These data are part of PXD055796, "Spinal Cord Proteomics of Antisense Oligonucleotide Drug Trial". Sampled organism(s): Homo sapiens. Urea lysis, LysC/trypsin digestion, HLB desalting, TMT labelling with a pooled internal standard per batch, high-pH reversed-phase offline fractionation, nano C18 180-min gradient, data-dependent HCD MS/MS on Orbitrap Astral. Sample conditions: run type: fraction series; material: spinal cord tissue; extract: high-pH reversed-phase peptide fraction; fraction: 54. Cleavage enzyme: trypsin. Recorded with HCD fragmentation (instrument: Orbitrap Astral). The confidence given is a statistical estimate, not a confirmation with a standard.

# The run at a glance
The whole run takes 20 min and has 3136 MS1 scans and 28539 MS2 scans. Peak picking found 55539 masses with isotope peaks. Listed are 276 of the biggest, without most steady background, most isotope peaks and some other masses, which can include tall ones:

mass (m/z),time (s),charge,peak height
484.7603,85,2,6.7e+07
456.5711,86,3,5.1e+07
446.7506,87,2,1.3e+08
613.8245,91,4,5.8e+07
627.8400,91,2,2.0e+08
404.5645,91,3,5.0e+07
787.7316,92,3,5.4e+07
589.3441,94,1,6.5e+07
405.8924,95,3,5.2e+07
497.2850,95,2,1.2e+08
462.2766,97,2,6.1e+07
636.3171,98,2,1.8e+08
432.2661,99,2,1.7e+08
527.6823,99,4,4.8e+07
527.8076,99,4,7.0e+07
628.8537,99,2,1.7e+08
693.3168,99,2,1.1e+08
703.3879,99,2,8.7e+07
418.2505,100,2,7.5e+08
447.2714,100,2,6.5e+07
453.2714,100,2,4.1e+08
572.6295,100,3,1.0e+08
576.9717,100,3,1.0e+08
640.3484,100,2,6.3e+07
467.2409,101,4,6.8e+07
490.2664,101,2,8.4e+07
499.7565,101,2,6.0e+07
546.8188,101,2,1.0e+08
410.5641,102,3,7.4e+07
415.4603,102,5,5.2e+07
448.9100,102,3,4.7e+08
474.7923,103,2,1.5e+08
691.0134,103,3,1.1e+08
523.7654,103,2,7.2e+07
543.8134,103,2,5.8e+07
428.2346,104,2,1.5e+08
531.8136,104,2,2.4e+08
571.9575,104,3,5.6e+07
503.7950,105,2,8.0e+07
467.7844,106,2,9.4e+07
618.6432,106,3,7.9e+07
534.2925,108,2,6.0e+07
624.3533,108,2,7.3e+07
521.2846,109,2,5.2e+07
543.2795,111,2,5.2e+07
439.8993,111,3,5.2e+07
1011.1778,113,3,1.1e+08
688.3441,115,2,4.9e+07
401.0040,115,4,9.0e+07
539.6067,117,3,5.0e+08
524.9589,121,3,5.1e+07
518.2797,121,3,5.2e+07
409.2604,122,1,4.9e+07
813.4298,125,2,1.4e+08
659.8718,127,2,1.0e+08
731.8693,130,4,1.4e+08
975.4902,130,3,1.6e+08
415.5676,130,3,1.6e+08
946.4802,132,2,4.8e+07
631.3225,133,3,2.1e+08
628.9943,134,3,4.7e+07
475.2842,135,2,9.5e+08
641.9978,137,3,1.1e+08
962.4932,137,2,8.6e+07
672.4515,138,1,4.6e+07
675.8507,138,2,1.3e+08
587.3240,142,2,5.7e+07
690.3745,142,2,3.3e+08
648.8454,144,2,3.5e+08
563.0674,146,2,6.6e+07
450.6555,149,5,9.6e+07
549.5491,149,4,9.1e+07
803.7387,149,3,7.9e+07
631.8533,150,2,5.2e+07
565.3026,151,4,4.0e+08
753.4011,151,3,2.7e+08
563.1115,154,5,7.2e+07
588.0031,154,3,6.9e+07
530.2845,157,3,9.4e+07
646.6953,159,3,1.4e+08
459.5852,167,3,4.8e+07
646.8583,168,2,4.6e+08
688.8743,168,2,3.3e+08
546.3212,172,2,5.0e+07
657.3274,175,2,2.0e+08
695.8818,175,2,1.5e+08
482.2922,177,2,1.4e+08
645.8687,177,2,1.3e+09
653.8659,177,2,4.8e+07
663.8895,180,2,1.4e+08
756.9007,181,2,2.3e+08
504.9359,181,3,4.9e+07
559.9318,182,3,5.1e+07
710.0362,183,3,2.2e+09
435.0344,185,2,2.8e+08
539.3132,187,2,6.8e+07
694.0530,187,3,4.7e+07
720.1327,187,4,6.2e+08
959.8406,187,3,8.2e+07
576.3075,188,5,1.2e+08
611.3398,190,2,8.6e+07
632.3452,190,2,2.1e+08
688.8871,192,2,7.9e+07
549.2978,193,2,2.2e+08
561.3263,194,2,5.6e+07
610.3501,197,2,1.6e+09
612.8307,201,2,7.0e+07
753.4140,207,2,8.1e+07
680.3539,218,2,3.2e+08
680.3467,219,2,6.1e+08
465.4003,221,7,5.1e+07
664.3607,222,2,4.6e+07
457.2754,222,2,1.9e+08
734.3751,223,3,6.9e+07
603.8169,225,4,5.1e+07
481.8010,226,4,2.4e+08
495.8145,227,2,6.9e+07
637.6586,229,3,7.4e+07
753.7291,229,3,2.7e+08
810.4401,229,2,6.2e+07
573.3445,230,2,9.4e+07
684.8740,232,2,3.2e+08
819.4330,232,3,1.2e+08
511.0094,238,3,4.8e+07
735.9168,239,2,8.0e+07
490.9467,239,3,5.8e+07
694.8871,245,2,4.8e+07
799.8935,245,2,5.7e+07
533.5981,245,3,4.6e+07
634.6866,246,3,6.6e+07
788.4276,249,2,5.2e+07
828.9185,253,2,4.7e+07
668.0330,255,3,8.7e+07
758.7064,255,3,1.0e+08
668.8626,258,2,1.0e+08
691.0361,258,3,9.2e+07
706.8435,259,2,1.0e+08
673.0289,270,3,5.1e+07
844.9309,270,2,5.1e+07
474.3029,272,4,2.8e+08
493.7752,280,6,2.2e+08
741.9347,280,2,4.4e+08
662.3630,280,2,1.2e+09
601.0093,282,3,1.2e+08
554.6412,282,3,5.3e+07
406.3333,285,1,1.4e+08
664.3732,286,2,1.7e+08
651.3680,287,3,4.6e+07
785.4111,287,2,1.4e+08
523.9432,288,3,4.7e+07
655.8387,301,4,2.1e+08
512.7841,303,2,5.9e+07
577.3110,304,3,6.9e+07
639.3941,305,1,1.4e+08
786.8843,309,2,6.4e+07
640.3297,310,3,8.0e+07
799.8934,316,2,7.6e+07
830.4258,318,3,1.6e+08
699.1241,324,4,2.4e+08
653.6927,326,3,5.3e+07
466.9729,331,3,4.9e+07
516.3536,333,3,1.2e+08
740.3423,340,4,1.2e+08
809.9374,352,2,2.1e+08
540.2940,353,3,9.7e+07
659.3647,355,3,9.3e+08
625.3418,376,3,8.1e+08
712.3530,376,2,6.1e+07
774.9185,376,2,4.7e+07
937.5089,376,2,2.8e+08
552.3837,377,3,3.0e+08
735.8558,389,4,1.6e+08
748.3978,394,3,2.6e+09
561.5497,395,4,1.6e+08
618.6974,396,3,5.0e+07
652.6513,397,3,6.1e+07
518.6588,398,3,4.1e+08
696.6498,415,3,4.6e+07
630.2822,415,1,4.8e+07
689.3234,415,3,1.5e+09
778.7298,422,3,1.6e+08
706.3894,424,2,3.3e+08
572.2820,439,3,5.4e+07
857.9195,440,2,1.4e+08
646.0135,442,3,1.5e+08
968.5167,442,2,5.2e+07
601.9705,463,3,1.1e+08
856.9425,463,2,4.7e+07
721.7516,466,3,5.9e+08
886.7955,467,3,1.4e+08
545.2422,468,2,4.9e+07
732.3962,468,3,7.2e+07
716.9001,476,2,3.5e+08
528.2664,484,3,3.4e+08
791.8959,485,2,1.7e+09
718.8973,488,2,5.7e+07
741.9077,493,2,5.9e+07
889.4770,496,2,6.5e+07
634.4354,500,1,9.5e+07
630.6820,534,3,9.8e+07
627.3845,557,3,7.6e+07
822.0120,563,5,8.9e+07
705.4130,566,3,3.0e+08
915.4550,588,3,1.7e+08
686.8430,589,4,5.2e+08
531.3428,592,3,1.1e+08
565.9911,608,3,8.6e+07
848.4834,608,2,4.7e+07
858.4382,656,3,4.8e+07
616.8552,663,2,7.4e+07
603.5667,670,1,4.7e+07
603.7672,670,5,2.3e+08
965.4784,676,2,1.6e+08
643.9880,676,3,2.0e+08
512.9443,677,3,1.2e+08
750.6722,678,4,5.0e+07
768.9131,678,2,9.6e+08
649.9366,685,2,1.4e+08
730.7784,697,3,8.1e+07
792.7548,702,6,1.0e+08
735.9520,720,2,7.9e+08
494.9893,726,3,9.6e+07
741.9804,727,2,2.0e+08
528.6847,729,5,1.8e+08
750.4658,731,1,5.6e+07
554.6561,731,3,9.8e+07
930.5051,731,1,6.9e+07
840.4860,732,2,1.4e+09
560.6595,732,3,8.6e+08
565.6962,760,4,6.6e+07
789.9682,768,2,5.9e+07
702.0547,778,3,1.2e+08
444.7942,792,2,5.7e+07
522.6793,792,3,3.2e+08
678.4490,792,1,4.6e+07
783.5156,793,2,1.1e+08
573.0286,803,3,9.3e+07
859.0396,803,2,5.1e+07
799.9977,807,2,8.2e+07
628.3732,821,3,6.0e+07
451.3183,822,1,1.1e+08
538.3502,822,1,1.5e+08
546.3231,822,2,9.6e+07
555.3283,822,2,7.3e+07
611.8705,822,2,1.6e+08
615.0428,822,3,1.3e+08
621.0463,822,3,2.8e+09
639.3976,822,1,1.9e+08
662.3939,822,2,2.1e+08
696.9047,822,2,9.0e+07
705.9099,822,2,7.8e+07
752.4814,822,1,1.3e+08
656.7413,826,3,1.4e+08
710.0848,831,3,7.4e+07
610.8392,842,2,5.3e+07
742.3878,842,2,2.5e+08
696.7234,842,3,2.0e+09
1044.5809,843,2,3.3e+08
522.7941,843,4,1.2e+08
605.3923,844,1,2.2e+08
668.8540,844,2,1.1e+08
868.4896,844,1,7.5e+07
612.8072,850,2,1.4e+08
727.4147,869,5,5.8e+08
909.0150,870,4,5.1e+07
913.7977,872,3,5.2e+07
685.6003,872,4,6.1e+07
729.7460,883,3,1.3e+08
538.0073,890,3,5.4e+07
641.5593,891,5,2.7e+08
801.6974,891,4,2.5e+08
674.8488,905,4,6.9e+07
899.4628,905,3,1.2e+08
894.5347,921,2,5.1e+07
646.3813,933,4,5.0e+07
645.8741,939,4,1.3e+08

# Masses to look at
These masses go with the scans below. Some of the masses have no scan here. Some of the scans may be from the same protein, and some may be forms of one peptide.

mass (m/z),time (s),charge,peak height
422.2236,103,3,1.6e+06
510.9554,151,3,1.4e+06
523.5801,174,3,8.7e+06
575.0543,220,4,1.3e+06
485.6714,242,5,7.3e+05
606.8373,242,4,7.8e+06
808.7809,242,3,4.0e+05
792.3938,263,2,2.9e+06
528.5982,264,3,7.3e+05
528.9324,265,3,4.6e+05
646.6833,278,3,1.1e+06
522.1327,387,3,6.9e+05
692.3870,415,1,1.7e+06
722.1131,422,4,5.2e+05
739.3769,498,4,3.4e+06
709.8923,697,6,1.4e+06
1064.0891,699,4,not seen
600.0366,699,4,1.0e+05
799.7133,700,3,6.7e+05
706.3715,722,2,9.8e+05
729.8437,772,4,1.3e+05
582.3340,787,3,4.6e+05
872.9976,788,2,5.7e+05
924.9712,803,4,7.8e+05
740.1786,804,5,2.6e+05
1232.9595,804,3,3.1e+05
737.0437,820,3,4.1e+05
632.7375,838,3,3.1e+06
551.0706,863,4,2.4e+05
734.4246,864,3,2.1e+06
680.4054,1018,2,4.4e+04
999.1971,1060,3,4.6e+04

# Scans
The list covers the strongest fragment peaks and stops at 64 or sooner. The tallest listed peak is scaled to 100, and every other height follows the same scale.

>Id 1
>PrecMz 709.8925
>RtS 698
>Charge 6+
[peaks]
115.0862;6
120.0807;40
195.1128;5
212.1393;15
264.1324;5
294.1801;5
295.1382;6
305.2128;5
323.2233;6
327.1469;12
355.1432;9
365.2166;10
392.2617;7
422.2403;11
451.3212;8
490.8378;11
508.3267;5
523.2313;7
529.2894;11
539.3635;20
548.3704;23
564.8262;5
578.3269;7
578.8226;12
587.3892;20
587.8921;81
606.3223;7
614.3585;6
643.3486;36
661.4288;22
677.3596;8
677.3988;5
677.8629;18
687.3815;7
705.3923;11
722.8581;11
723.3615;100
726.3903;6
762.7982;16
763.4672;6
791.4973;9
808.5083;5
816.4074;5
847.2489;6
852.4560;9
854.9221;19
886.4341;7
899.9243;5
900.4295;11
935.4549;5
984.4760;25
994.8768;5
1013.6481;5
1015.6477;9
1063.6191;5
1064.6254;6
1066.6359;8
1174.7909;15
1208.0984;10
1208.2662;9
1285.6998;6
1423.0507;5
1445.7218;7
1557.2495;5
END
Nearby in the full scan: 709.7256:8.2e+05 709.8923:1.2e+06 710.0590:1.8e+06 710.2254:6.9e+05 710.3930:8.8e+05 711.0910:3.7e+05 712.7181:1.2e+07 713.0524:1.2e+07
Sequences that fit:
  (+304.21)-K(+304.21)C(+57.02)C(+57.02)VEC(+57.02)PPC(+57.02)PAPPVAGPSVFLFPPK(+304.21)PK(+304.21) with an M+1 precursor - 99%
From: Immunoglobulin heavy constant gamma 2 (IGHG2, P01859)
Peak labels: 723.36 -> b6²⁺, 587.89 -> y5²⁺, 120.08 -> imm. F, 643.35 -> b5²⁺, 984.48 -> b11²⁺, 548.37 -> y2, 661.43 -> y6²⁺, 539.36 -> y4²⁺, 762.80 -> y16³⁺, 1174.79 -> y5, 578.82 -> b4²⁺, 490.84 -> y3²⁺, 529.29 -> b3²⁺, 900.43 -> b9²⁺, 422.24 -> PPVAG internal, 365.22 -> APPV internal, 355.14 -> C(+57.02)PP internal, 791.50 -> y8²⁺, 451.32 -> y1, 392.26 -> y5³⁺, 523.23 -> PPC(+57.02)PA internal, 1445.72 -> b6, 1285.70 -> b5, 294.18 -> PPV internal, 195.11 -> PP internal, 305.21 -> intact tag

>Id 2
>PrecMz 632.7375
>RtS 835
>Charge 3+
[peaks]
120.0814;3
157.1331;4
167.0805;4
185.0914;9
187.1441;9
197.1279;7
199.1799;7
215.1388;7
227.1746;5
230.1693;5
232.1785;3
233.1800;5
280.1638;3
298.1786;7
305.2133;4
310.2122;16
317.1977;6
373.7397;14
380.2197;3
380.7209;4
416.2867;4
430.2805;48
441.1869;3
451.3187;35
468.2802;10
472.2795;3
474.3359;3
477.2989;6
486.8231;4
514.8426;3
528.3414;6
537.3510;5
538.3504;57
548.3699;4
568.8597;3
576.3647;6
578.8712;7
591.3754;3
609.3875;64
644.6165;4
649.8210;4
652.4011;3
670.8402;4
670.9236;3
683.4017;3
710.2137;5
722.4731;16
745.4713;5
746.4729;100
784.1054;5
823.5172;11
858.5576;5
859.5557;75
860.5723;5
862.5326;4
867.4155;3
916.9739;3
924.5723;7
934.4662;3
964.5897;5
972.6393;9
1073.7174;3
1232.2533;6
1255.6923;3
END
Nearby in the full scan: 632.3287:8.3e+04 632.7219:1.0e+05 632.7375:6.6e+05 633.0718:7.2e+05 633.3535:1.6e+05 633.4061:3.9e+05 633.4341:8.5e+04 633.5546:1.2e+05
Sequences that fit:
  (+304.21)-ATVGILITTIASK(+304.21) - 99%
From: Transportin-1 (TNPO1, Q92973)
Peak labels: 746.47 -> b5, 859.56 -> b6, 609.39 -> y3, 538.35 -> y2, 451.32 -> y1, 722.47 -> y4, 823.52 -> y5, 187.14 -> IT-CO internal, 972.64 -> b7, 197.13 -> IT-H2O internal, 215.14 -> IT internal, 924.57 -> y6, 199.18 -> IL-CO internal, 576.36 -> b3, 477.30 -> b2, 227.17 -> IL internal, 548.37 -> a3, 305.21 -> intact tag, 591.38 -> y3-H2O

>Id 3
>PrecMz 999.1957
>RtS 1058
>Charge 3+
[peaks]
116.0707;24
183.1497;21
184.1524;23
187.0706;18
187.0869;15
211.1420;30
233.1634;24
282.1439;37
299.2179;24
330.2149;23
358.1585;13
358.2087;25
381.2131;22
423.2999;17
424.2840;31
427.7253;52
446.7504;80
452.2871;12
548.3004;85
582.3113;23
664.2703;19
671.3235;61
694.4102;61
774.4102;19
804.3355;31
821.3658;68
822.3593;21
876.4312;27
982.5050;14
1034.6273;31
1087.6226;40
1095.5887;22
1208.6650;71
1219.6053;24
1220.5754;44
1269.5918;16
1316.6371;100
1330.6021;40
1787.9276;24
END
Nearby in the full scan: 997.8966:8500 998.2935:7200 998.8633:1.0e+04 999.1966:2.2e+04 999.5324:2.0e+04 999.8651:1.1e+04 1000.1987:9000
Sequences that fit:
  (+304.21)-FELC(+57.02)QLLPLFLPPTTVPPEC(+57.02)YR with an M+1 precursor - 90%
From: Neurochondrin (NCDN, Q9UBB6)
Peak labels: 1316.64 -> y11, 1208.67 -> b7, 821.37 -> y6, 694.41 -> b3, 804.34 -> y6-NH3, 1095.59 -> b6, 982.51 -> b5, 452.29 -> b1

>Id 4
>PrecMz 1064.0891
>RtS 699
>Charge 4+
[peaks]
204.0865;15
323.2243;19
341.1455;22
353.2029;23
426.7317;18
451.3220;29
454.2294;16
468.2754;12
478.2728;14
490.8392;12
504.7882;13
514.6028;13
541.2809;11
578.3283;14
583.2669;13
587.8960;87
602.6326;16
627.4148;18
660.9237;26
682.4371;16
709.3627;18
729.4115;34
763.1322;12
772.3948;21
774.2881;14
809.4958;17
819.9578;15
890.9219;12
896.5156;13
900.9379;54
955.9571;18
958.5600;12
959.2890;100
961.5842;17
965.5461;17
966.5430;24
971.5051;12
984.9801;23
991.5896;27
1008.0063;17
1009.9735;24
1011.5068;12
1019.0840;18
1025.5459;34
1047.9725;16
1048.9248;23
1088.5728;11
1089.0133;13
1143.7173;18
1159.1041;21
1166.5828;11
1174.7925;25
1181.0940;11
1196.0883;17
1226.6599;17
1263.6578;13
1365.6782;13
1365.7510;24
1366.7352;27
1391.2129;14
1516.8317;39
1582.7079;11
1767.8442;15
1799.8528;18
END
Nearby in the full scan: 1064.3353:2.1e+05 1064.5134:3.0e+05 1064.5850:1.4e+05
Sequences that fit:
  (+304.21)-K(+304.21)C(+57.02)C(+57.02)VEC(+57.02)PPC(+57.02)PAPPVAGPSVFLFPPK(+304.21)PK(+304.21) - 60%
From: Immunoglobulin heavy constant gamma 2 (IGHG2, P01859), if the peptide is right
Peak labels: 587.90 -> y5²⁺, 451.32 -> y1, 1174.79 -> y5, 1799.85 -> b9, 1143.72 -> y16²⁺, 961.58 -> y12²⁺, 490.84 -> y3²⁺, 1166.58 -> b15²⁺

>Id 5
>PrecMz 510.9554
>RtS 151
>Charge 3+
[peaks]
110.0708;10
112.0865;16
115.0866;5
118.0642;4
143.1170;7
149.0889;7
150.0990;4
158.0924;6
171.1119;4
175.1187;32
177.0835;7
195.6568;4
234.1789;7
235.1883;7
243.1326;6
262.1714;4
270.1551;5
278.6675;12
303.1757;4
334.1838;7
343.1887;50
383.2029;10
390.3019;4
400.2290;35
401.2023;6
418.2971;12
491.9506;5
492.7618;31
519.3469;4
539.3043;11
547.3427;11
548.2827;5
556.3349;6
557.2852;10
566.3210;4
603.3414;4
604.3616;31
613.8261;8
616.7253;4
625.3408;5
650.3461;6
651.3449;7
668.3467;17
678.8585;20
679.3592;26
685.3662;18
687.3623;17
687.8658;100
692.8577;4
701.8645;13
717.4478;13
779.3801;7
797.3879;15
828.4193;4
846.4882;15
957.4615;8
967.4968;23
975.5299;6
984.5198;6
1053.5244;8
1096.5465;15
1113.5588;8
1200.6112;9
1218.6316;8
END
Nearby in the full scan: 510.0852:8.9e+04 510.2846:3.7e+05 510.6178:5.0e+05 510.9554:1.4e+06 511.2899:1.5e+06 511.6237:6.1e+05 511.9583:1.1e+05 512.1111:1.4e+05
Sequences that fit:
  (+304.21)-LEGLEERPQR - 99%
From: Proteasome subunit alpha type-1 (PSMA1, P25786)
Peak labels: 343.19 -> y5²⁺, 400.23 -> y3, 175.12 -> y1, 492.76 -> y8²⁺, 604.36 -> b3, 967.50 -> y8-NH3, 685.37 -> y5, 668.35 -> y5-NH3, 112.09 -> imm. R-NH3, 797.39 -> y6-NH3, 1096.55 -> y9-NH3, 846.49 -> b5, 717.45 -> b4, 278.67 -> y4²⁺, 418.30 -> b1, 539.30 -> y4-NH3, 547.34 -> b2, 557.29 -> y9²⁺, 383.20 -> y3-NH3, 1113.56 -> y9, 334.18 -> y5-H2O²⁺, 143.12 -> GL-CO internal, 243.13 -> LE internal, 158.09 -> y1-NH3, 984.52 -> y8, 975.53 -> b6, 556.33 -> y4, 270.16 -> y4-NH3²⁺, 548.28 -> y9-H2O²⁺, 390.30 -> a1, 566.32 -> b7²⁺, 171.11 -> GL internal, 303.18 -> y2, 519.35 -> a2

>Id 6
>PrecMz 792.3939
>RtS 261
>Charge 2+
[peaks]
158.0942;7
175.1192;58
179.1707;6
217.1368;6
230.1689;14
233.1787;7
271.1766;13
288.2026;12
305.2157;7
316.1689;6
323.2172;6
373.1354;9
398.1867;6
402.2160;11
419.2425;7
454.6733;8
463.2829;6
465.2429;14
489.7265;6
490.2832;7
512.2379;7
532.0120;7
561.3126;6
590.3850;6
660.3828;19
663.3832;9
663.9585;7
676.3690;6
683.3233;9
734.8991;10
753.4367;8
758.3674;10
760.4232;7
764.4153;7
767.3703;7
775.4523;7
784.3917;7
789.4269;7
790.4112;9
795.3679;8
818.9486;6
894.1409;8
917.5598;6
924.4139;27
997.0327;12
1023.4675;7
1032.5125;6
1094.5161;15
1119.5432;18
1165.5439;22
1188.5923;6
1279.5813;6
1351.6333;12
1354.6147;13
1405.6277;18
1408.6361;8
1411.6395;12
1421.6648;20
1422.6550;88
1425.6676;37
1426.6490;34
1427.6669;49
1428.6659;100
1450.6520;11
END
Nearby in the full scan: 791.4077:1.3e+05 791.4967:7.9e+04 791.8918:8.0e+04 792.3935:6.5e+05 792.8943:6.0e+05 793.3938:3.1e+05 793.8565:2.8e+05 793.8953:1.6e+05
Sequences that fit:
  (+304.21)-C(+57.02)SNEEVAAMIR - 99%
From: Inverted formin-2 (INF2, Q27J81)
Peak labels: 175.12 -> y1, 924.41 -> b5, 1165.54 -> b8, 660.38 -> y6, 1119.54 -> y10, 1094.52 -> b7, 465.24 -> b1, 271.18 -> y2-NH3, 288.20 -> y2, 402.22 -> y3-NH3, 373.14 -> NEE internal, 795.37 -> b4, 767.37 -> a4, 490.28 -> y4, 305.22 -> intact tag, 789.43 -> y7, 158.09 -> y1-NH3, 419.24 -> y3, 1023.47 -> b6, 1279.58 -> b9-NH3, 1032.51 -> y9, 316.17 -> AMI internal, 561.31 -> y5

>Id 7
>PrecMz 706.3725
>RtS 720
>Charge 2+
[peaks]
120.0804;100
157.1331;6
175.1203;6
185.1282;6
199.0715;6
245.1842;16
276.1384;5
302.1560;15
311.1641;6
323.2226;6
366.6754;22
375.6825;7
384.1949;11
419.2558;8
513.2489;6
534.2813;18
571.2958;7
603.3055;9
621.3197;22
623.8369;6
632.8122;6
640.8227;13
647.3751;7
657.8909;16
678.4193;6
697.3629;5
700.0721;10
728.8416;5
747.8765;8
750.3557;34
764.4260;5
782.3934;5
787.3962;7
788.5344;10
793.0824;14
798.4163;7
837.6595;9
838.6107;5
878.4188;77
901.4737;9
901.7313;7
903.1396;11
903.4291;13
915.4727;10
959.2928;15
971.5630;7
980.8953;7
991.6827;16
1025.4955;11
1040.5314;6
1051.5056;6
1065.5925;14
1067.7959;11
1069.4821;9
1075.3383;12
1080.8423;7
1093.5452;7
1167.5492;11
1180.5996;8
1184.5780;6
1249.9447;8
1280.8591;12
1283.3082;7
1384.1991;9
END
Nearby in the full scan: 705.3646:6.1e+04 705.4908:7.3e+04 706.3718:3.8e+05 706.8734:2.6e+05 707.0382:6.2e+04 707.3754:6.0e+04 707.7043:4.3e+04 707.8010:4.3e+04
Sequences that fit:
  (+304.21)-NDSEQFAALL - 99%
From: Neurochondrin (NCDN, Q9UBB6)
Peak labels: 120.08 -> imm. F, 878.42 -> b5, 750.36 -> b4, 621.32 -> b3, 534.28 -> b2, 245.18 -> y2, 1167.55 -> b8, 1025.50 -> b6, 603.31 -> b3-H2O, 419.26 -> b1, 185.13 -> AL internal, 157.13 -> AL-CO internal, 697.36 -> precursor-H2O²⁺

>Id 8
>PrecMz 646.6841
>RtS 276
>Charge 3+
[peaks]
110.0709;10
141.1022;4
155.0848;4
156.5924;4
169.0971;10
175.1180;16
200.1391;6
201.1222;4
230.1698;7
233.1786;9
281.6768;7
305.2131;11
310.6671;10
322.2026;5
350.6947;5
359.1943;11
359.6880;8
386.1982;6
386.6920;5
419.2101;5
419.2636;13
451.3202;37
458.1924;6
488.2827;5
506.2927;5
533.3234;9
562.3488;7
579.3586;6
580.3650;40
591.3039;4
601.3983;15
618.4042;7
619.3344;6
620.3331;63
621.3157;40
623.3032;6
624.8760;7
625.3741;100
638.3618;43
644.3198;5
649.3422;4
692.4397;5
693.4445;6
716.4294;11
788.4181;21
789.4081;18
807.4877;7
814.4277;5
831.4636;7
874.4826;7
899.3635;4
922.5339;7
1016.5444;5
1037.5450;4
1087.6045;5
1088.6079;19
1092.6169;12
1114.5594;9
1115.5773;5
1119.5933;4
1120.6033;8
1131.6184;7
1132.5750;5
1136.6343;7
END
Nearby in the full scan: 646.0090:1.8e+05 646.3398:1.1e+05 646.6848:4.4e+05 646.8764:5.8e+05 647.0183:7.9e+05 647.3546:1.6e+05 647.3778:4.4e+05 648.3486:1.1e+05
Sequences that fit:
  (+304.21)-NSNPALN(+0.98)DNLEK(+304.21) - 85%
  (+304.21)-NSN(+0.98)PALNDNLEK(+304.21) - 10%
The site of the modification is ambiguous.
From: Chloride intracellular channel protein 1 (CLIC1, O00299)
Peak labels (best match): 620.33 -> b3, 580.37 -> y2, 451.32 -> y1, 788.42 -> b5, 419.26 -> b1, 305.21 -> intact tag, 922.53 -> y5, 562.35 -> y2-H2O, 807.49 -> y4, 281.68 -> y2-H2O²⁺, 458.19 -> LN(+0.98)DN internal, 693.44 -> y3, 506.29 -> b2, 488.28 -> b2-H2O, 1016.54 -> b7, 1037.55 -> y6

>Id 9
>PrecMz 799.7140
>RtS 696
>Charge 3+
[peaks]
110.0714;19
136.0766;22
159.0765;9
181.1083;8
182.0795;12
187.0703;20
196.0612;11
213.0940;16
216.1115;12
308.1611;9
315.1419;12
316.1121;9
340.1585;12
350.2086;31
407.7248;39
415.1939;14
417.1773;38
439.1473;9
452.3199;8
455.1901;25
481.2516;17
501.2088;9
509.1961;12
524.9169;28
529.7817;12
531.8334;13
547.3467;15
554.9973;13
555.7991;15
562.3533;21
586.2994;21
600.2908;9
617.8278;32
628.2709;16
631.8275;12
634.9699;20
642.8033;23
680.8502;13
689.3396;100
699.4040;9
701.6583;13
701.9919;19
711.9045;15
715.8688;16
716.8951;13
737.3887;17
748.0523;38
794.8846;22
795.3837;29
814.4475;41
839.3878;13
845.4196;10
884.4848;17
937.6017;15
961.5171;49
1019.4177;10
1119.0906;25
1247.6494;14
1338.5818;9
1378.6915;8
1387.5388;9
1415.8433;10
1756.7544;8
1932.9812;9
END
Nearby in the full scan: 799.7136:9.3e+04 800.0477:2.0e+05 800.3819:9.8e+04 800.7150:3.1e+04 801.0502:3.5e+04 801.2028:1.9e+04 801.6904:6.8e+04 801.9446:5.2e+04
Sequences that fit:
  (+304.21)-GSIHDFPGFDPNQDAEALY - 99%
From: Annexin A6 (ANXA6, P08133)
Peak labels: 689.34 -> b10²⁺, 961.52 -> b6, 814.45 -> b5, 407.72 -> b5²⁺, 417.18 -> DFPG internal, 350.21 -> b4²⁺, 795.38 -> b12²⁺ iso1, 455.19 -> DPNQ internal, 794.88 -> b12²⁺, 136.08 -> imm. Y, 562.35 -> b3, 110.07 -> imm. H, 481.25 -> b6²⁺, 628.27 -> PGFDPN internal, 182.08 -> y1, 529.78 -> b7²⁺, 340.16 -> PNQ internal, 631.83 -> b9²⁺, 699.40 -> b4, 316.11 -> DAE internal

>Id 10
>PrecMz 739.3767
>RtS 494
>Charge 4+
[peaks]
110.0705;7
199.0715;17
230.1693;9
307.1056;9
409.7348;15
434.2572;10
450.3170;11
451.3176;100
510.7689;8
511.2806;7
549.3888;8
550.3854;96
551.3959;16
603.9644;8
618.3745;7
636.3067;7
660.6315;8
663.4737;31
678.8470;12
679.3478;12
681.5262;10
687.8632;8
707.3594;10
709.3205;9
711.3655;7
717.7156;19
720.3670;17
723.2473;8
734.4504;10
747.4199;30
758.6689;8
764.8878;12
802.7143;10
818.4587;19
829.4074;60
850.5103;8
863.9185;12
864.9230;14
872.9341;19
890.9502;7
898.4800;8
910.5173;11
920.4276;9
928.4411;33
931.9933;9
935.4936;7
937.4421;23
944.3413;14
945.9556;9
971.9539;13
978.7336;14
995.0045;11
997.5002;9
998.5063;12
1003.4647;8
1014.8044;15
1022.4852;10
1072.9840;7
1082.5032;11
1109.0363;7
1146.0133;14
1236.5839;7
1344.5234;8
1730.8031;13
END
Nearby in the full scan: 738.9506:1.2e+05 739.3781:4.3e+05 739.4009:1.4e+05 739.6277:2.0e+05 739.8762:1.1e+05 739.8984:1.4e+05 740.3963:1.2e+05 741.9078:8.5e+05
Sequences that fit:
  (+304.21)-ELAEAMAAQHTAESEC(+57.02)EQLVK(+304.21) with an M+1 precursor - 99%
From: Nuclear mitotic apparatus protein 1 (NUMA1, Q14980)
Peak labels: 451.32 -> y1, 550.39 -> y2, 829.41 -> b13²⁺, 928.44 -> b15-H2O²⁺, 663.47 -> y3, 747.42 -> b4, 937.44 -> b15²⁺, 872.93 -> b14²⁺, 818.46 -> b5, 720.37 -> b11-H2O²⁺, 1146.01 -> b18²⁺, 679.35 -> b10²⁺ iso1, 764.89 -> b12²⁺, 678.85 -> b10²⁺, 863.92 -> b14-H2O²⁺, 434.26 -> b1, 110.07 -> imm. H, 1072.98 -> b17-H2O²⁺, 618.37 -> b3

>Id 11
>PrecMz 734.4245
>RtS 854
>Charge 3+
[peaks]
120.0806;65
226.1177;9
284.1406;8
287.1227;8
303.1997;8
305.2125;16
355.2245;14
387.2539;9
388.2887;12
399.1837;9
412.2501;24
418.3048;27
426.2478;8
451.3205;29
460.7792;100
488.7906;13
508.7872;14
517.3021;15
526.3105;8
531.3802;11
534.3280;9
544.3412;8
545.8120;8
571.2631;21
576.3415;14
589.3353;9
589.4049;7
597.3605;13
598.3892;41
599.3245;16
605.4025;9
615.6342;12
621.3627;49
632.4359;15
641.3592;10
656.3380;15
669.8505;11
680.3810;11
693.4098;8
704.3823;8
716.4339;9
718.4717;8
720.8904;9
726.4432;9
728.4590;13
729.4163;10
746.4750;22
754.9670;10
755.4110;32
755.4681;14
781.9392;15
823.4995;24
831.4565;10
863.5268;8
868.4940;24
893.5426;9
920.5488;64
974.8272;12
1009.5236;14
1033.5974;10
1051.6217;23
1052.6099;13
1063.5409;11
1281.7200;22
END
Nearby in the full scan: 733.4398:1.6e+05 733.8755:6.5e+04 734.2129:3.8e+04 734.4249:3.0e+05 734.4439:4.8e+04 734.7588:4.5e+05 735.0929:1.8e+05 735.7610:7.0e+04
Sequences that fit:
  (+304.21)-ILTNFTGVMPPQFK(+304.21) - 99%
From: CCR4-NOT transcription complex subunit 1 (CNOT1, A5YKK6)
Peak labels: 460.78 -> y5²⁺, 120.08 -> imm. F, 920.55 -> y5, 598.39 -> y2, 451.32 -> y1, 418.30 -> b1, 823.50 -> y4, 412.25 -> y4²⁺, 1051.62 -> b7, 746.48 -> b4, 1281.72 -> b9, 305.21 -> intact tag, 632.44 -> b3, 728.46 -> b4-H2O, 531.38 -> b2, 1033.60 -> b7-H2O, 893.54 -> b5, 726.44 -> y3, 226.12 -> PQ internal, 526.31 -> y6²⁺

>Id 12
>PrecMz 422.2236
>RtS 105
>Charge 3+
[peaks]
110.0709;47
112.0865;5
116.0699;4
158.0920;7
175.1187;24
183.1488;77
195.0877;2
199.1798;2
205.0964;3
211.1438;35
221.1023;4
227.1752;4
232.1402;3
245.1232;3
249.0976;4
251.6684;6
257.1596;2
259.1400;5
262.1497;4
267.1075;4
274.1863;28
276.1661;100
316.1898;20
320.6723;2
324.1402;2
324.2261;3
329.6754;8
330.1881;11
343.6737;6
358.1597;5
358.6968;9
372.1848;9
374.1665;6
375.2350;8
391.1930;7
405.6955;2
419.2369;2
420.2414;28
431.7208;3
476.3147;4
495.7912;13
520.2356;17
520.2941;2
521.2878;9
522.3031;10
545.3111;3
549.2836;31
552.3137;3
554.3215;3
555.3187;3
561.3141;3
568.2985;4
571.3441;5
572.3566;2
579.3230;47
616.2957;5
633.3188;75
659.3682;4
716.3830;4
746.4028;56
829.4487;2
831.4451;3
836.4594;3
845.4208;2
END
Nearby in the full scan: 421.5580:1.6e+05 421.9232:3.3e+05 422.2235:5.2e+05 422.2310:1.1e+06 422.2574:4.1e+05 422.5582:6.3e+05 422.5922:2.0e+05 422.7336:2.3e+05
Sequences that fit:
  (+304.21)-DEHGFISR - 99%
From: Alpha-crystallin B chain (CRYAB, P02511) (or a close relative)
Peak labels: 110.07 -> imm. H, 579.32 -> y5, 549.28 -> b2, 420.24 -> b1, 175.12 -> y1, 522.30 -> y4, 358.70 -> y6²⁺, 521.29 -> a2, 372.18 -> b4²⁺, 375.24 -> y3, 158.09 -> y1-NH3, 343.67 -> b3²⁺, 112.09 -> imm. R-NH3, 716.38 -> y6, 262.15 -> y2, 561.31 -> y5-H2O, 245.12 -> y2-NH3, 845.42 -> y7

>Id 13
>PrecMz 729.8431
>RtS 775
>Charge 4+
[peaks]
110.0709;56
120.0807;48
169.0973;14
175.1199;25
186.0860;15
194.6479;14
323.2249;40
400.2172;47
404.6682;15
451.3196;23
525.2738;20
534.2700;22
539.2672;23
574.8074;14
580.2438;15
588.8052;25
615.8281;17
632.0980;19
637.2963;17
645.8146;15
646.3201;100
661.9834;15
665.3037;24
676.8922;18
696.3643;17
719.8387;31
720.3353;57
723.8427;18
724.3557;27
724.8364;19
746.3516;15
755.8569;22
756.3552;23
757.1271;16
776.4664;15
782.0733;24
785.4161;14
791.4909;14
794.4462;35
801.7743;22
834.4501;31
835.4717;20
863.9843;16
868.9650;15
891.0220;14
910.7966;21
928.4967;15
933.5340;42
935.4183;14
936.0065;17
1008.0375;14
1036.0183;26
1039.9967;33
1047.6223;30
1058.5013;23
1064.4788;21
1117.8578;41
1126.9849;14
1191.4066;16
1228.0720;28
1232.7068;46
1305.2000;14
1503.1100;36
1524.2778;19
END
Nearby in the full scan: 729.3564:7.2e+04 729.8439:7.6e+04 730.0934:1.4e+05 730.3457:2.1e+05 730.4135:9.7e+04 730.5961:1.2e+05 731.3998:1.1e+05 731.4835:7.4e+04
Sequences that fit:
  (+304.21)-ELHDMFVDM(+15.99)AMLVESQGEMIDR - 80%
  (+304.21)-ELHDMFVDMAM(+15.99)LVESQGEMIDR - 10%
The site of the modification is ambiguous.
From: Syntaxin-1B (STX1B, P61266)
Peak labels (best match): 646.32 -> b8²⁺, 720.34 -> y6, 110.07 -> imm. H, 120.08 -> imm. F, 400.22 -> b4²⁺, 719.84 -> b9²⁺, 175.12 -> y1, 588.81 -> b7²⁺, 539.27 -> b6²⁺, 534.27 -> y4, 1064.48 -> y9, 746.35 -> b10-H2O²⁺, 935.42 -> y8

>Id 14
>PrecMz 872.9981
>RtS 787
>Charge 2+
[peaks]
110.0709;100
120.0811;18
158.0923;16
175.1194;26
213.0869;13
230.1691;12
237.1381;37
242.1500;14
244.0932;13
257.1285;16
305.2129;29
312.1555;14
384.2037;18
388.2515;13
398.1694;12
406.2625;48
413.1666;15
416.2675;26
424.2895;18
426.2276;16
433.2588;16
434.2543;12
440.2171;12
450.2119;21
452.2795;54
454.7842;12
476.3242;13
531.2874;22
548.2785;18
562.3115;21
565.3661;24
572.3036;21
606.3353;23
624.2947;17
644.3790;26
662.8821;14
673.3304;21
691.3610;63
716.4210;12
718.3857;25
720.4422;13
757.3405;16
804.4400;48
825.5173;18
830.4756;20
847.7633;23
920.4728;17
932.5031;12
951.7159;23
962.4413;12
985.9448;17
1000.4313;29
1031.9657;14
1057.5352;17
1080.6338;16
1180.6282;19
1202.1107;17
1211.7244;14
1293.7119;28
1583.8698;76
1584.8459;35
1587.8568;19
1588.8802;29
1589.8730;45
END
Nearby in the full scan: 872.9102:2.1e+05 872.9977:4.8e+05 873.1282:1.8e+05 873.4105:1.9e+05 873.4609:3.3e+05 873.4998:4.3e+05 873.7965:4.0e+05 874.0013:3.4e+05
Sequences that fit:
  (+304.21)-FIFLTTAVTNSAR - 99%
From: Vacuolar protein sorting-associated protein 33B (VPS33B, Q9H267)
Peak labels: 452.28 -> b1, 305.21 -> intact tag, 1293.71 -> y12, 175.12 -> y1, 718.39 -> y7, 565.37 -> b2, 1180.63 -> y11, 548.28 -> y5, 424.29 -> a1, 825.52 -> b4, 120.08 -> imm. F, 920.47 -> y9, 1080.63 -> b7-H2O, 158.09 -> y1-NH3

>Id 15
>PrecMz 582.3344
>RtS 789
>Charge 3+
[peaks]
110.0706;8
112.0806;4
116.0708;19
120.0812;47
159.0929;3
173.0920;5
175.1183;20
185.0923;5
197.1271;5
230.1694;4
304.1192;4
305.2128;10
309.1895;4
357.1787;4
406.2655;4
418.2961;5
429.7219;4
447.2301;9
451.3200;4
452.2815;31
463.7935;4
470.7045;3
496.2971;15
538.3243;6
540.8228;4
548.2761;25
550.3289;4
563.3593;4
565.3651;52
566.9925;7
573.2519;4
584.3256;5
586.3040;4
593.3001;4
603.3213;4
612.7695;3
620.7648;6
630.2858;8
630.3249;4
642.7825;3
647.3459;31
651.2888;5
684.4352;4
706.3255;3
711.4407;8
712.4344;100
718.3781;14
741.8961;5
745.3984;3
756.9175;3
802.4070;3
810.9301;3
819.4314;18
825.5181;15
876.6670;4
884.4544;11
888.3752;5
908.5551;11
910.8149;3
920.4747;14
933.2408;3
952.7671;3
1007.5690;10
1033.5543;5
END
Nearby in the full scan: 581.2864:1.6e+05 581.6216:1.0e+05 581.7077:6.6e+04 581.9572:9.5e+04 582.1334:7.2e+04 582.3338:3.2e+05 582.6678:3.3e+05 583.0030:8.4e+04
Same neutral mass as scan 14, in a different charge state and at about the same time. Recurring here: scan 14's b1, b2, b4, y1, y5, y7 and y9.
Sequences that fit:
  (+304.21)-FIFLTTAVTNSAR - 99%
From: Vacuolar protein sorting-associated protein 33B (VPS33B, Q9H267)
Peak labels: 712.43 -> b3, 565.37 -> b2, 120.08 -> imm. F, 647.35 -> y6, 452.28 -> b1, 548.28 -> y5, 175.12 -> y1, 819.43 -> y8, 825.52 -> b4, 718.38 -> y7, 920.47 -> y9, 908.56 -> b5-H2O, 305.21 -> intact tag, 447.23 -> y4, 1033.55 -> y10, 173.09 -> TA internal, 684.44 -> a3, 630.32 -> y6-NH3, 802.41 -> y8-NH3

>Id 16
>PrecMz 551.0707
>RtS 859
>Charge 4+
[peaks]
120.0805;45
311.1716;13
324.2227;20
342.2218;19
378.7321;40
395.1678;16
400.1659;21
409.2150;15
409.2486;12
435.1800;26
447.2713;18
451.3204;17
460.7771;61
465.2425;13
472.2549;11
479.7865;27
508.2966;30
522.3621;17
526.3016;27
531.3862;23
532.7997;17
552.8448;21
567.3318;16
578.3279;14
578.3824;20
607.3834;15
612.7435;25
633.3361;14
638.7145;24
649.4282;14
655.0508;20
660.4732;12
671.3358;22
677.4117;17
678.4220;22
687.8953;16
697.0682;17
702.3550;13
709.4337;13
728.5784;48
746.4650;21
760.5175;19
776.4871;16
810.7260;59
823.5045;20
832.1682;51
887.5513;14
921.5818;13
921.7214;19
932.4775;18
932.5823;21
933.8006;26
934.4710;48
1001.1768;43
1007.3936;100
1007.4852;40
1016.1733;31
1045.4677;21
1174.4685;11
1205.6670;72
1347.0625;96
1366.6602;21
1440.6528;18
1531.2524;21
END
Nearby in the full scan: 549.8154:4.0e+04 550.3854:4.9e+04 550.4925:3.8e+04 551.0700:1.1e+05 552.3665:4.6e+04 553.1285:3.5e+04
The same neutral mass as scan 11, in a different charge state and at about the same time. Shared peaks include that scan's b2, b4, y1, y4, y5²⁺ and y6²⁺.
Sequences that fit:
  (+304.21)-ILTNFTGVMPPQFK(+304.21) - 90%
From: CCR4-NOT transcription complex subunit 1 (CNOT1, A5YKK6)
Peak labels: 460.78 -> y5²⁺, 120.08 -> imm. F, 526.30 -> y6²⁺, 531.39 -> b2, 746.47 -> b4, 823.50 -> y4, 451.32 -> y1, 567.33 -> y7-NH3²⁺, 709.43 -> y3-NH3

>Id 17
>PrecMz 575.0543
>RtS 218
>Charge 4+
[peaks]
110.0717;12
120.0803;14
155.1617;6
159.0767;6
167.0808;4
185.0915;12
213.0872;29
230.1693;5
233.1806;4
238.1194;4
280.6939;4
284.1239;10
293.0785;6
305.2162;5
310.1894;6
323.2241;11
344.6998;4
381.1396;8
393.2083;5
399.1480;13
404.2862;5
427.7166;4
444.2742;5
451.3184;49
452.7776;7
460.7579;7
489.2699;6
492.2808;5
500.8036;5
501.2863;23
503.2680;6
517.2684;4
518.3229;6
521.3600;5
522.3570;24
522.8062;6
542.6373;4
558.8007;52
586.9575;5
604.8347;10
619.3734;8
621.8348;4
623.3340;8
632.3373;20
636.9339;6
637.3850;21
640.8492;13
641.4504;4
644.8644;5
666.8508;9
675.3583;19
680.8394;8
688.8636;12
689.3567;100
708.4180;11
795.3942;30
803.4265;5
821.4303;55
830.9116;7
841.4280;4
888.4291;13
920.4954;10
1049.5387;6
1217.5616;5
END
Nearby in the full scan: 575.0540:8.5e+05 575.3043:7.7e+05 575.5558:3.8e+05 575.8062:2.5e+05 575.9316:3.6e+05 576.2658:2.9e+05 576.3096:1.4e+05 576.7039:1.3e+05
Sequences that fit:
  (+304.21)-GTVRPAN(+0.98)DFNPDADAK(+304.21) - 80%
From: Annexin A6 (ANXA6, P08133), if the peptide is right
Peak labels: 689.36 -> b10²⁺, 558.80 -> b8²⁺, 451.32 -> y1, 795.39 -> b12²⁺, 213.09 -> PD internal, 522.36 -> y2, 501.29 -> b7²⁺, 637.39 -> y3, 632.34 -> b9²⁺, 120.08 -> imm. F, 399.15 -> PAN(+0.98)D internal, 888.43 -> b14²⁺, 185.09 -> PD-CO internal, 708.42 -> y4, 920.50 -> y6, 284.12 -> PAN(+0.98) internal, 619.37 -> y3-H2O, 623.33 -> b9-H2O²⁺, 680.84 -> b10-NH3²⁺, 830.91 -> b13²⁺, 460.76 -> y6²⁺, 310.19 -> y3-H2O²⁺, 492.28 -> b7-H2O²⁺, 305.22 -> intact tag

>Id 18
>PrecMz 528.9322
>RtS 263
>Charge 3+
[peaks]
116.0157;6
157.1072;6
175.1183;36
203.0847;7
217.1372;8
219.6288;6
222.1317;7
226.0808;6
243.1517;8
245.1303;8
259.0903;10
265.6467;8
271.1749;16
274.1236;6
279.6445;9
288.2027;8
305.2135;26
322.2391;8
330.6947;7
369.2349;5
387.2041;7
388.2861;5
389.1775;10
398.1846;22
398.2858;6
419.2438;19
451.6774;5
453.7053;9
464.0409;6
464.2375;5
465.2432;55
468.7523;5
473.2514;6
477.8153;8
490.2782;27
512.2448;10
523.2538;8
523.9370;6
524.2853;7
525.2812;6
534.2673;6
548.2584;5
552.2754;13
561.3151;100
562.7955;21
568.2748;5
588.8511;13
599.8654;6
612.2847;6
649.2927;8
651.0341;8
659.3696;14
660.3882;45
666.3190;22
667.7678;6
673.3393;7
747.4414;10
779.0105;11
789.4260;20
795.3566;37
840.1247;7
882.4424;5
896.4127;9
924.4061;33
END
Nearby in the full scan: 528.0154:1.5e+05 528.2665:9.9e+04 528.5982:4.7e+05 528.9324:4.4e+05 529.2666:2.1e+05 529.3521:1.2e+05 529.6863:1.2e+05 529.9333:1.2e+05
Sequences that fit:
  (+304.21)-C(+57.02)SNEEVAAMIR with an M+1 precursor - 99%
From: Inverted formin-2 (INF2, Q27J81)
Peak labels: 561.32 -> y5, 465.24 -> b1, 660.39 -> y6, 795.36 -> b4, 175.12 -> y1, 924.41 -> b5, 490.28 -> y4, 305.21 -> intact tag, 666.32 -> b3, 789.43 -> y7, 419.24 -> y3, 271.17 -> y2-NH3, 552.28 -> b2, 259.09 -> EE internal, 896.41 -> a5, 245.13 -> MI internal, 649.29 -> b3-NH3, 217.14 -> MI-CO internal, 288.20 -> y2, 524.29 -> a2, 203.08 -> AM internal, 387.20 -> AAMI internal, 330.69 -> y6²⁺, 157.11 -> y1-H2O, 534.27 -> b2-H2O, 473.25 -> y4-NH3, 274.12 -> AAM internal

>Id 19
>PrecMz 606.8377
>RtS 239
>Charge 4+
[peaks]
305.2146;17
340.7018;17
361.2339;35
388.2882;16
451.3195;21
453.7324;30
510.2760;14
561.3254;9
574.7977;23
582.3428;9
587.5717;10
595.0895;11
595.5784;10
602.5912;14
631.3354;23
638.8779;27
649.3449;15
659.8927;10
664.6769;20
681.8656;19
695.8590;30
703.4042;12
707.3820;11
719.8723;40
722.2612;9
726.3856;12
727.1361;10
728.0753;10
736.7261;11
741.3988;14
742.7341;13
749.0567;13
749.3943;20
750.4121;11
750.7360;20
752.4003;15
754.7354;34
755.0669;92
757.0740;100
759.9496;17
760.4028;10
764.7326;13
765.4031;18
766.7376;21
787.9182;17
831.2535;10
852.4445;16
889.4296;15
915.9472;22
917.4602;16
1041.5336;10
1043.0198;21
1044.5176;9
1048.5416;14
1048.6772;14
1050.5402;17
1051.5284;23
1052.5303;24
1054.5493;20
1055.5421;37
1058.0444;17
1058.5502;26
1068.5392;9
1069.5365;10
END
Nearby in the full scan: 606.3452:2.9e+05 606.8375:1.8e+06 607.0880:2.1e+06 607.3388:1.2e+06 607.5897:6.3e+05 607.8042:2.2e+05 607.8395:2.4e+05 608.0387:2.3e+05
Sequences that fit:
  (+304.21)-SNRDELELELAENRK(+304.21) - 99%
From: Nuclear mitotic apparatus protein 1 (NUMA1, Q14980)
Peak labels: 361.23 -> y3²⁺, 453.73 -> b5²⁺, 695.86 -> b9²⁺, 638.88 -> y8²⁺, 574.80 -> b7²⁺, 631.34 -> b8²⁺, 451.32 -> y1, 305.21 -> intact tag, 759.95 -> y10²⁺, 787.92 -> b11²⁺, 852.44 -> b12²⁺, 889.43 -> b5-NH3, 752.40 -> b10²⁺, 602.59 -> precursor-NH3⁴⁺, 510.28 -> b6²⁺, 703.40 -> y9²⁺, 760.40 -> b4-NH3, 582.34 -> y7²⁺

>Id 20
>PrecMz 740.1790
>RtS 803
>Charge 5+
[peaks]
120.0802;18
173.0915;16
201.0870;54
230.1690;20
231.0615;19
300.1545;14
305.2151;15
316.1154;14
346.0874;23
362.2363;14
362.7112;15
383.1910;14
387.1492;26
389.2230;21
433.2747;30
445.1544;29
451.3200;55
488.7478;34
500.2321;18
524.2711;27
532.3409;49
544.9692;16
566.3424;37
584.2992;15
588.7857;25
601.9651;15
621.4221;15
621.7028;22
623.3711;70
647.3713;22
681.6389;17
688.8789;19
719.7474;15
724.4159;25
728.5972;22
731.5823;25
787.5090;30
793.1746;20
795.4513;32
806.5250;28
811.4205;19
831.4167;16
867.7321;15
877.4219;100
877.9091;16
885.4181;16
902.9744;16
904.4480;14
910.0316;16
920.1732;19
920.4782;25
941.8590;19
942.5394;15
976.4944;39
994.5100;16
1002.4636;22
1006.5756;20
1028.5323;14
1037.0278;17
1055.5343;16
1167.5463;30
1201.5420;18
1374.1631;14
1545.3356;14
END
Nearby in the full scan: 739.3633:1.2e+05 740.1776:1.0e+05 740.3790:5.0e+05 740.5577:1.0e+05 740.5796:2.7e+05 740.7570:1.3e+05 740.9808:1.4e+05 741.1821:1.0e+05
Sequences that fit:
  (+304.21)-GAVDDDVAEADIISTVEFNHSGELLATGDK(+304.21) - 90%
From: Serine/threonine-protein phosphatase 2A 55 kDa regulatory subunit B alpha isoform (PPP2R2A, P63151)
Peak labels: 877.42 -> b6, 623.37 -> y3, 451.32 -> y1, 532.34 -> b3, 976.49 -> b7, 566.34 -> y2, 795.45 -> y5, 433.27 -> b2, 445.15 -> VDDD internal, 387.15 -> AEAD internal, 724.42 -> y4, 346.09 -> DDD internal, 647.37 -> b4, 389.22 -> y5-H2O²⁺, 120.08 -> imm. F, 305.22 -> intact tag, 362.71 -> y4²⁺, 316.12 -> EAD internal, 300.15 -> VAE internal, 362.24 -> b1

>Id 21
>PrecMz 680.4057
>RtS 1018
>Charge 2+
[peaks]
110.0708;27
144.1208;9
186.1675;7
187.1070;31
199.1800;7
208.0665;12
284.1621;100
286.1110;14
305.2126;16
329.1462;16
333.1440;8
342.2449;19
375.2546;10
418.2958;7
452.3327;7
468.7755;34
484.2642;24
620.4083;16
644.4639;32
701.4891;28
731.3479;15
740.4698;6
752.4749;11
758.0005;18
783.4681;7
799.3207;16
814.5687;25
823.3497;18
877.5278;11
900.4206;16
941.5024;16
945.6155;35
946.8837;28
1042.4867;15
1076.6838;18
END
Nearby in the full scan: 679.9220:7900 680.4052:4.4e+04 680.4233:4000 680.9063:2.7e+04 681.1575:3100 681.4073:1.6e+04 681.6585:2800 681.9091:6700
Sequences that fit:
  (+304.21)-LILGLMMPPA - 99%
From: Annexin A6 (ANXA6, P08133)
Peak labels: 284.16 -> y3, 945.62 -> b6, 644.46 -> b3, 187.11 -> y2, 701.49 -> b4, 814.57 -> b5, 305.21 -> intact tag, 418.30 -> b1

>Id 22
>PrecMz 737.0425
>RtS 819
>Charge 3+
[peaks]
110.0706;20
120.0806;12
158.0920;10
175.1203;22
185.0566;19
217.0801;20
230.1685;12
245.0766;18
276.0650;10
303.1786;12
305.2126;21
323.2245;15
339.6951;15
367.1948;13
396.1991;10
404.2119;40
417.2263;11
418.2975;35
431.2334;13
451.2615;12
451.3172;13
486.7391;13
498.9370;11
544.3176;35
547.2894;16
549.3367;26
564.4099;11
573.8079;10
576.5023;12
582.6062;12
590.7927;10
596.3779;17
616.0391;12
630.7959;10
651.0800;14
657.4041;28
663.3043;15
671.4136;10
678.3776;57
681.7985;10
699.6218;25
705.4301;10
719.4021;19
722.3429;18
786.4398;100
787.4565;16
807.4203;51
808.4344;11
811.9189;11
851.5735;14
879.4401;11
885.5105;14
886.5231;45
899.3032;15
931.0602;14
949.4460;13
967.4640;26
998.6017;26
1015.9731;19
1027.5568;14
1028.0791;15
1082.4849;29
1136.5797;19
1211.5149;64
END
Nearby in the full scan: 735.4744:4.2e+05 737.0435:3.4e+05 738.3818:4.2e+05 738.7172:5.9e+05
Sequences that fit:
  (+304.21)-LMEEC(+57.02)DELVEIIQQR - 99%
From: Probable E3 ubiquitin-protein ligase MID2 (MID2, Q9UJV3)
Peak labels: 786.44 -> y6, 1211.51 -> b7, 678.38 -> b3, 807.42 -> b4, 418.30 -> b1, 544.32 -> y4, 1082.48 -> b6, 657.40 -> y5, 967.46 -> b5, 998.60 -> y8, 549.34 -> b2, 175.12 -> y1, 305.21 -> intact tag, 217.08 -> DE-CO internal, 245.08 -> DE internal, 885.51 -> y7, 431.23 -> y3, 949.45 -> b5-H2O, 303.18 -> y2, 158.09 -> y1-NH3, 276.07 -> C(+57.02)D internal

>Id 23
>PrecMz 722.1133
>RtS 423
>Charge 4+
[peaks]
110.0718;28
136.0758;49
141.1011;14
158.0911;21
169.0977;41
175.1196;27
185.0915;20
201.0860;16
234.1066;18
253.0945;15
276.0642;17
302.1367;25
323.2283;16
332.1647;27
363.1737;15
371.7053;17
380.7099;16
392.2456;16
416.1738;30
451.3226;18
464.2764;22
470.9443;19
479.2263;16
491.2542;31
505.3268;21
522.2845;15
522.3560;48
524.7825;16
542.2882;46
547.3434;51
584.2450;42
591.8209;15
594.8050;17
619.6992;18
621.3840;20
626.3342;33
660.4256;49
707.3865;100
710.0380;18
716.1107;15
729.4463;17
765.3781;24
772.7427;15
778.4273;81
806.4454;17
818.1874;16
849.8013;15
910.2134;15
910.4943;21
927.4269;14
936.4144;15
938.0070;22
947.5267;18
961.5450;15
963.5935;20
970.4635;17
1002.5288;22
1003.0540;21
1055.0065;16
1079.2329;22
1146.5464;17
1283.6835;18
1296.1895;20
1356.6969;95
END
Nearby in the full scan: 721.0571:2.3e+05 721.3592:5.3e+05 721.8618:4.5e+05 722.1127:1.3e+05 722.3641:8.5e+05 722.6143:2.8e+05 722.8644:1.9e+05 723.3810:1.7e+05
Sequences that fit:
  (+304.21)-SISDAPAPAYHDPLYLEDQVSHR - 90%
From: Receptor expression-enhancing protein 4 (REEP4, Q9H6H4)
Peak labels: 707.39 -> b4, 1356.70 -> y11, 778.43 -> b5, 136.08 -> imm. Y, 584.25 -> PAYHD internal, 626.33 -> y5, 110.07 -> imm. H, 175.12 -> y1, 765.38 -> b12²⁺, 505.33 -> b2, 158.09 -> y1-NH3, 970.46 -> y16²⁺, 1146.55 -> y9, 392.25 -> b1

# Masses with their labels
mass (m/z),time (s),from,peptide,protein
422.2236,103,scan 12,(+304.21)-DEHGFISR,CRYAB (or a close relative)
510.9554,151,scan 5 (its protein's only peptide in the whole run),(+304.21)-LEGLEERPQR,PSMA1 (rests on one peptide)
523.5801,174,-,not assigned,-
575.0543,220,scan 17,(+304.21)-GTVRPAN(+0.98)DFNPDADAK(+304.21) (uncertain),"ANXA6, if the peptide is right"
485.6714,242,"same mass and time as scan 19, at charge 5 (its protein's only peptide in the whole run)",(+304.21)-SNRDELELELAENRK(+304.21),NUMA1 (rests on one peptide)
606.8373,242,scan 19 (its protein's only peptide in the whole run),(+304.21)-SNRDELELELAENRK(+304.21),NUMA1 (rests on one peptide)
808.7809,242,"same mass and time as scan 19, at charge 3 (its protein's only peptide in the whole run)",(+304.21)-SNRDELELELAENRK(+304.21),NUMA1 (rests on one peptide)
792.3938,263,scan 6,(+304.21)-C(+57.02)SNEEVAAMIR,INF2
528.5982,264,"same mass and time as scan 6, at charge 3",(+304.21)-C(+57.02)SNEEVAAMIR,INF2
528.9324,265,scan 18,(+304.21)-C(+57.02)SNEEVAAMIR with an M+1 precursor,INF2
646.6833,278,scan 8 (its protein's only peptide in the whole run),(+304.21)-NSNPALN(+0.98)DNLEK(+304.21) (site uncertain),CLIC1 (rests on one peptide)
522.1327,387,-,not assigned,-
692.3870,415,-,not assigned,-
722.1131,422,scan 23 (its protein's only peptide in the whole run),(+304.21)-SISDAPAPAYHDPLYLEDQVSHR,REEP4 (rests on one peptide)
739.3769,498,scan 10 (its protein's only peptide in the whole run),(+304.21)-ELAEAMAAQHTAESEC(+57.02)EQLVK(+304.21) with an M+1 precursor,NUMA1 (rests on one peptide)
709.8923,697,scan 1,(+304.21)-K(+304.21)C(+57.02)C(+57.02)VEC(+57.02)PPC(+57.02)PAPPVAGPSVFLFPPK(+304.21)PK(+304.21) with an M+1 precursor,IGHG2
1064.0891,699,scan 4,(+304.21)-K(+304.21)C(+57.02)C(+57.02)VEC(+57.02)PPC(+57.02)PAPPVAGPSVFLFPPK(+304.21)PK(+304.21) (uncertain),"IGHG2, if the peptide is right"
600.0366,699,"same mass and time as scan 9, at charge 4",(+304.21)-GSIHDFPGFDPNQDAEALY,ANXA6
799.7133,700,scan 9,(+304.21)-GSIHDFPGFDPNQDAEALY,ANXA6
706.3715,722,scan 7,(+304.21)-NDSEQFAALL,NCDN
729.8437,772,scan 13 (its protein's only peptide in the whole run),(+304.21)-ELHDMFVDM(+15.99)AMLVESQGEMIDR (site uncertain),STX1B (rests on one peptide)
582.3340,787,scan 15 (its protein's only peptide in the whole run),(+304.21)-FIFLTTAVTNSAR,VPS33B (rests on one peptide)
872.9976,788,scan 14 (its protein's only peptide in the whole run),(+304.21)-FIFLTTAVTNSAR,VPS33B (rests on one peptide)
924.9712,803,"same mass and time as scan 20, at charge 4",(+304.21)-GAVDDDVAEADIISTVEFNHSGELLATGDK(+304.21),PPP2R2A
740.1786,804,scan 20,(+304.21)-GAVDDDVAEADIISTVEFNHSGELLATGDK(+304.21),PPP2R2A
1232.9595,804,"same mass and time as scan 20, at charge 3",(+304.21)-GAVDDDVAEADIISTVEFNHSGELLATGDK(+304.21),PPP2R2A
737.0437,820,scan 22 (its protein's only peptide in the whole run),(+304.21)-LMEEC(+57.02)DELVEIIQQR,MID2 (rests on one peptide)
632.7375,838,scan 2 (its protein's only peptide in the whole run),(+304.21)-ATVGILITTIASK(+304.21),TNPO1 (rests on one peptide)
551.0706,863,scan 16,(+304.21)-ILTNFTGVMPPQFK(+304.21),CNOT1
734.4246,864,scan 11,(+304.21)-ILTNFTGVMPPQFK(+304.21),CNOT1
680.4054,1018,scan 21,(+304.21)-LILGLMMPPA,ANXA6
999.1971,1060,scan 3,(+304.21)-FELC(+57.02)QLLPLFLPPTTVPPEC(+57.02)YR with an M+1 precursor,NCDN

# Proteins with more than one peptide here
- Scans 3 and 7: 2 peptides of Neurochondrin (NCDN, Q9UBB6). These scans cover residues 48-57 and 238-259 of its 729 residues.
- Scans 9 and 21: 2 peptides of Annexin A6 (ANXA6, P08133). These scans cover residues 12-30 and 428-437 of its 673 residues. Scan 17 may belong here too.
- Scans 10 and 19: 2 peptides of Nuclear mitotic apparatus protein 1 (NUMA1, Q14980). These scans cover residues 228-242 and 788-808 of its 2115 residues.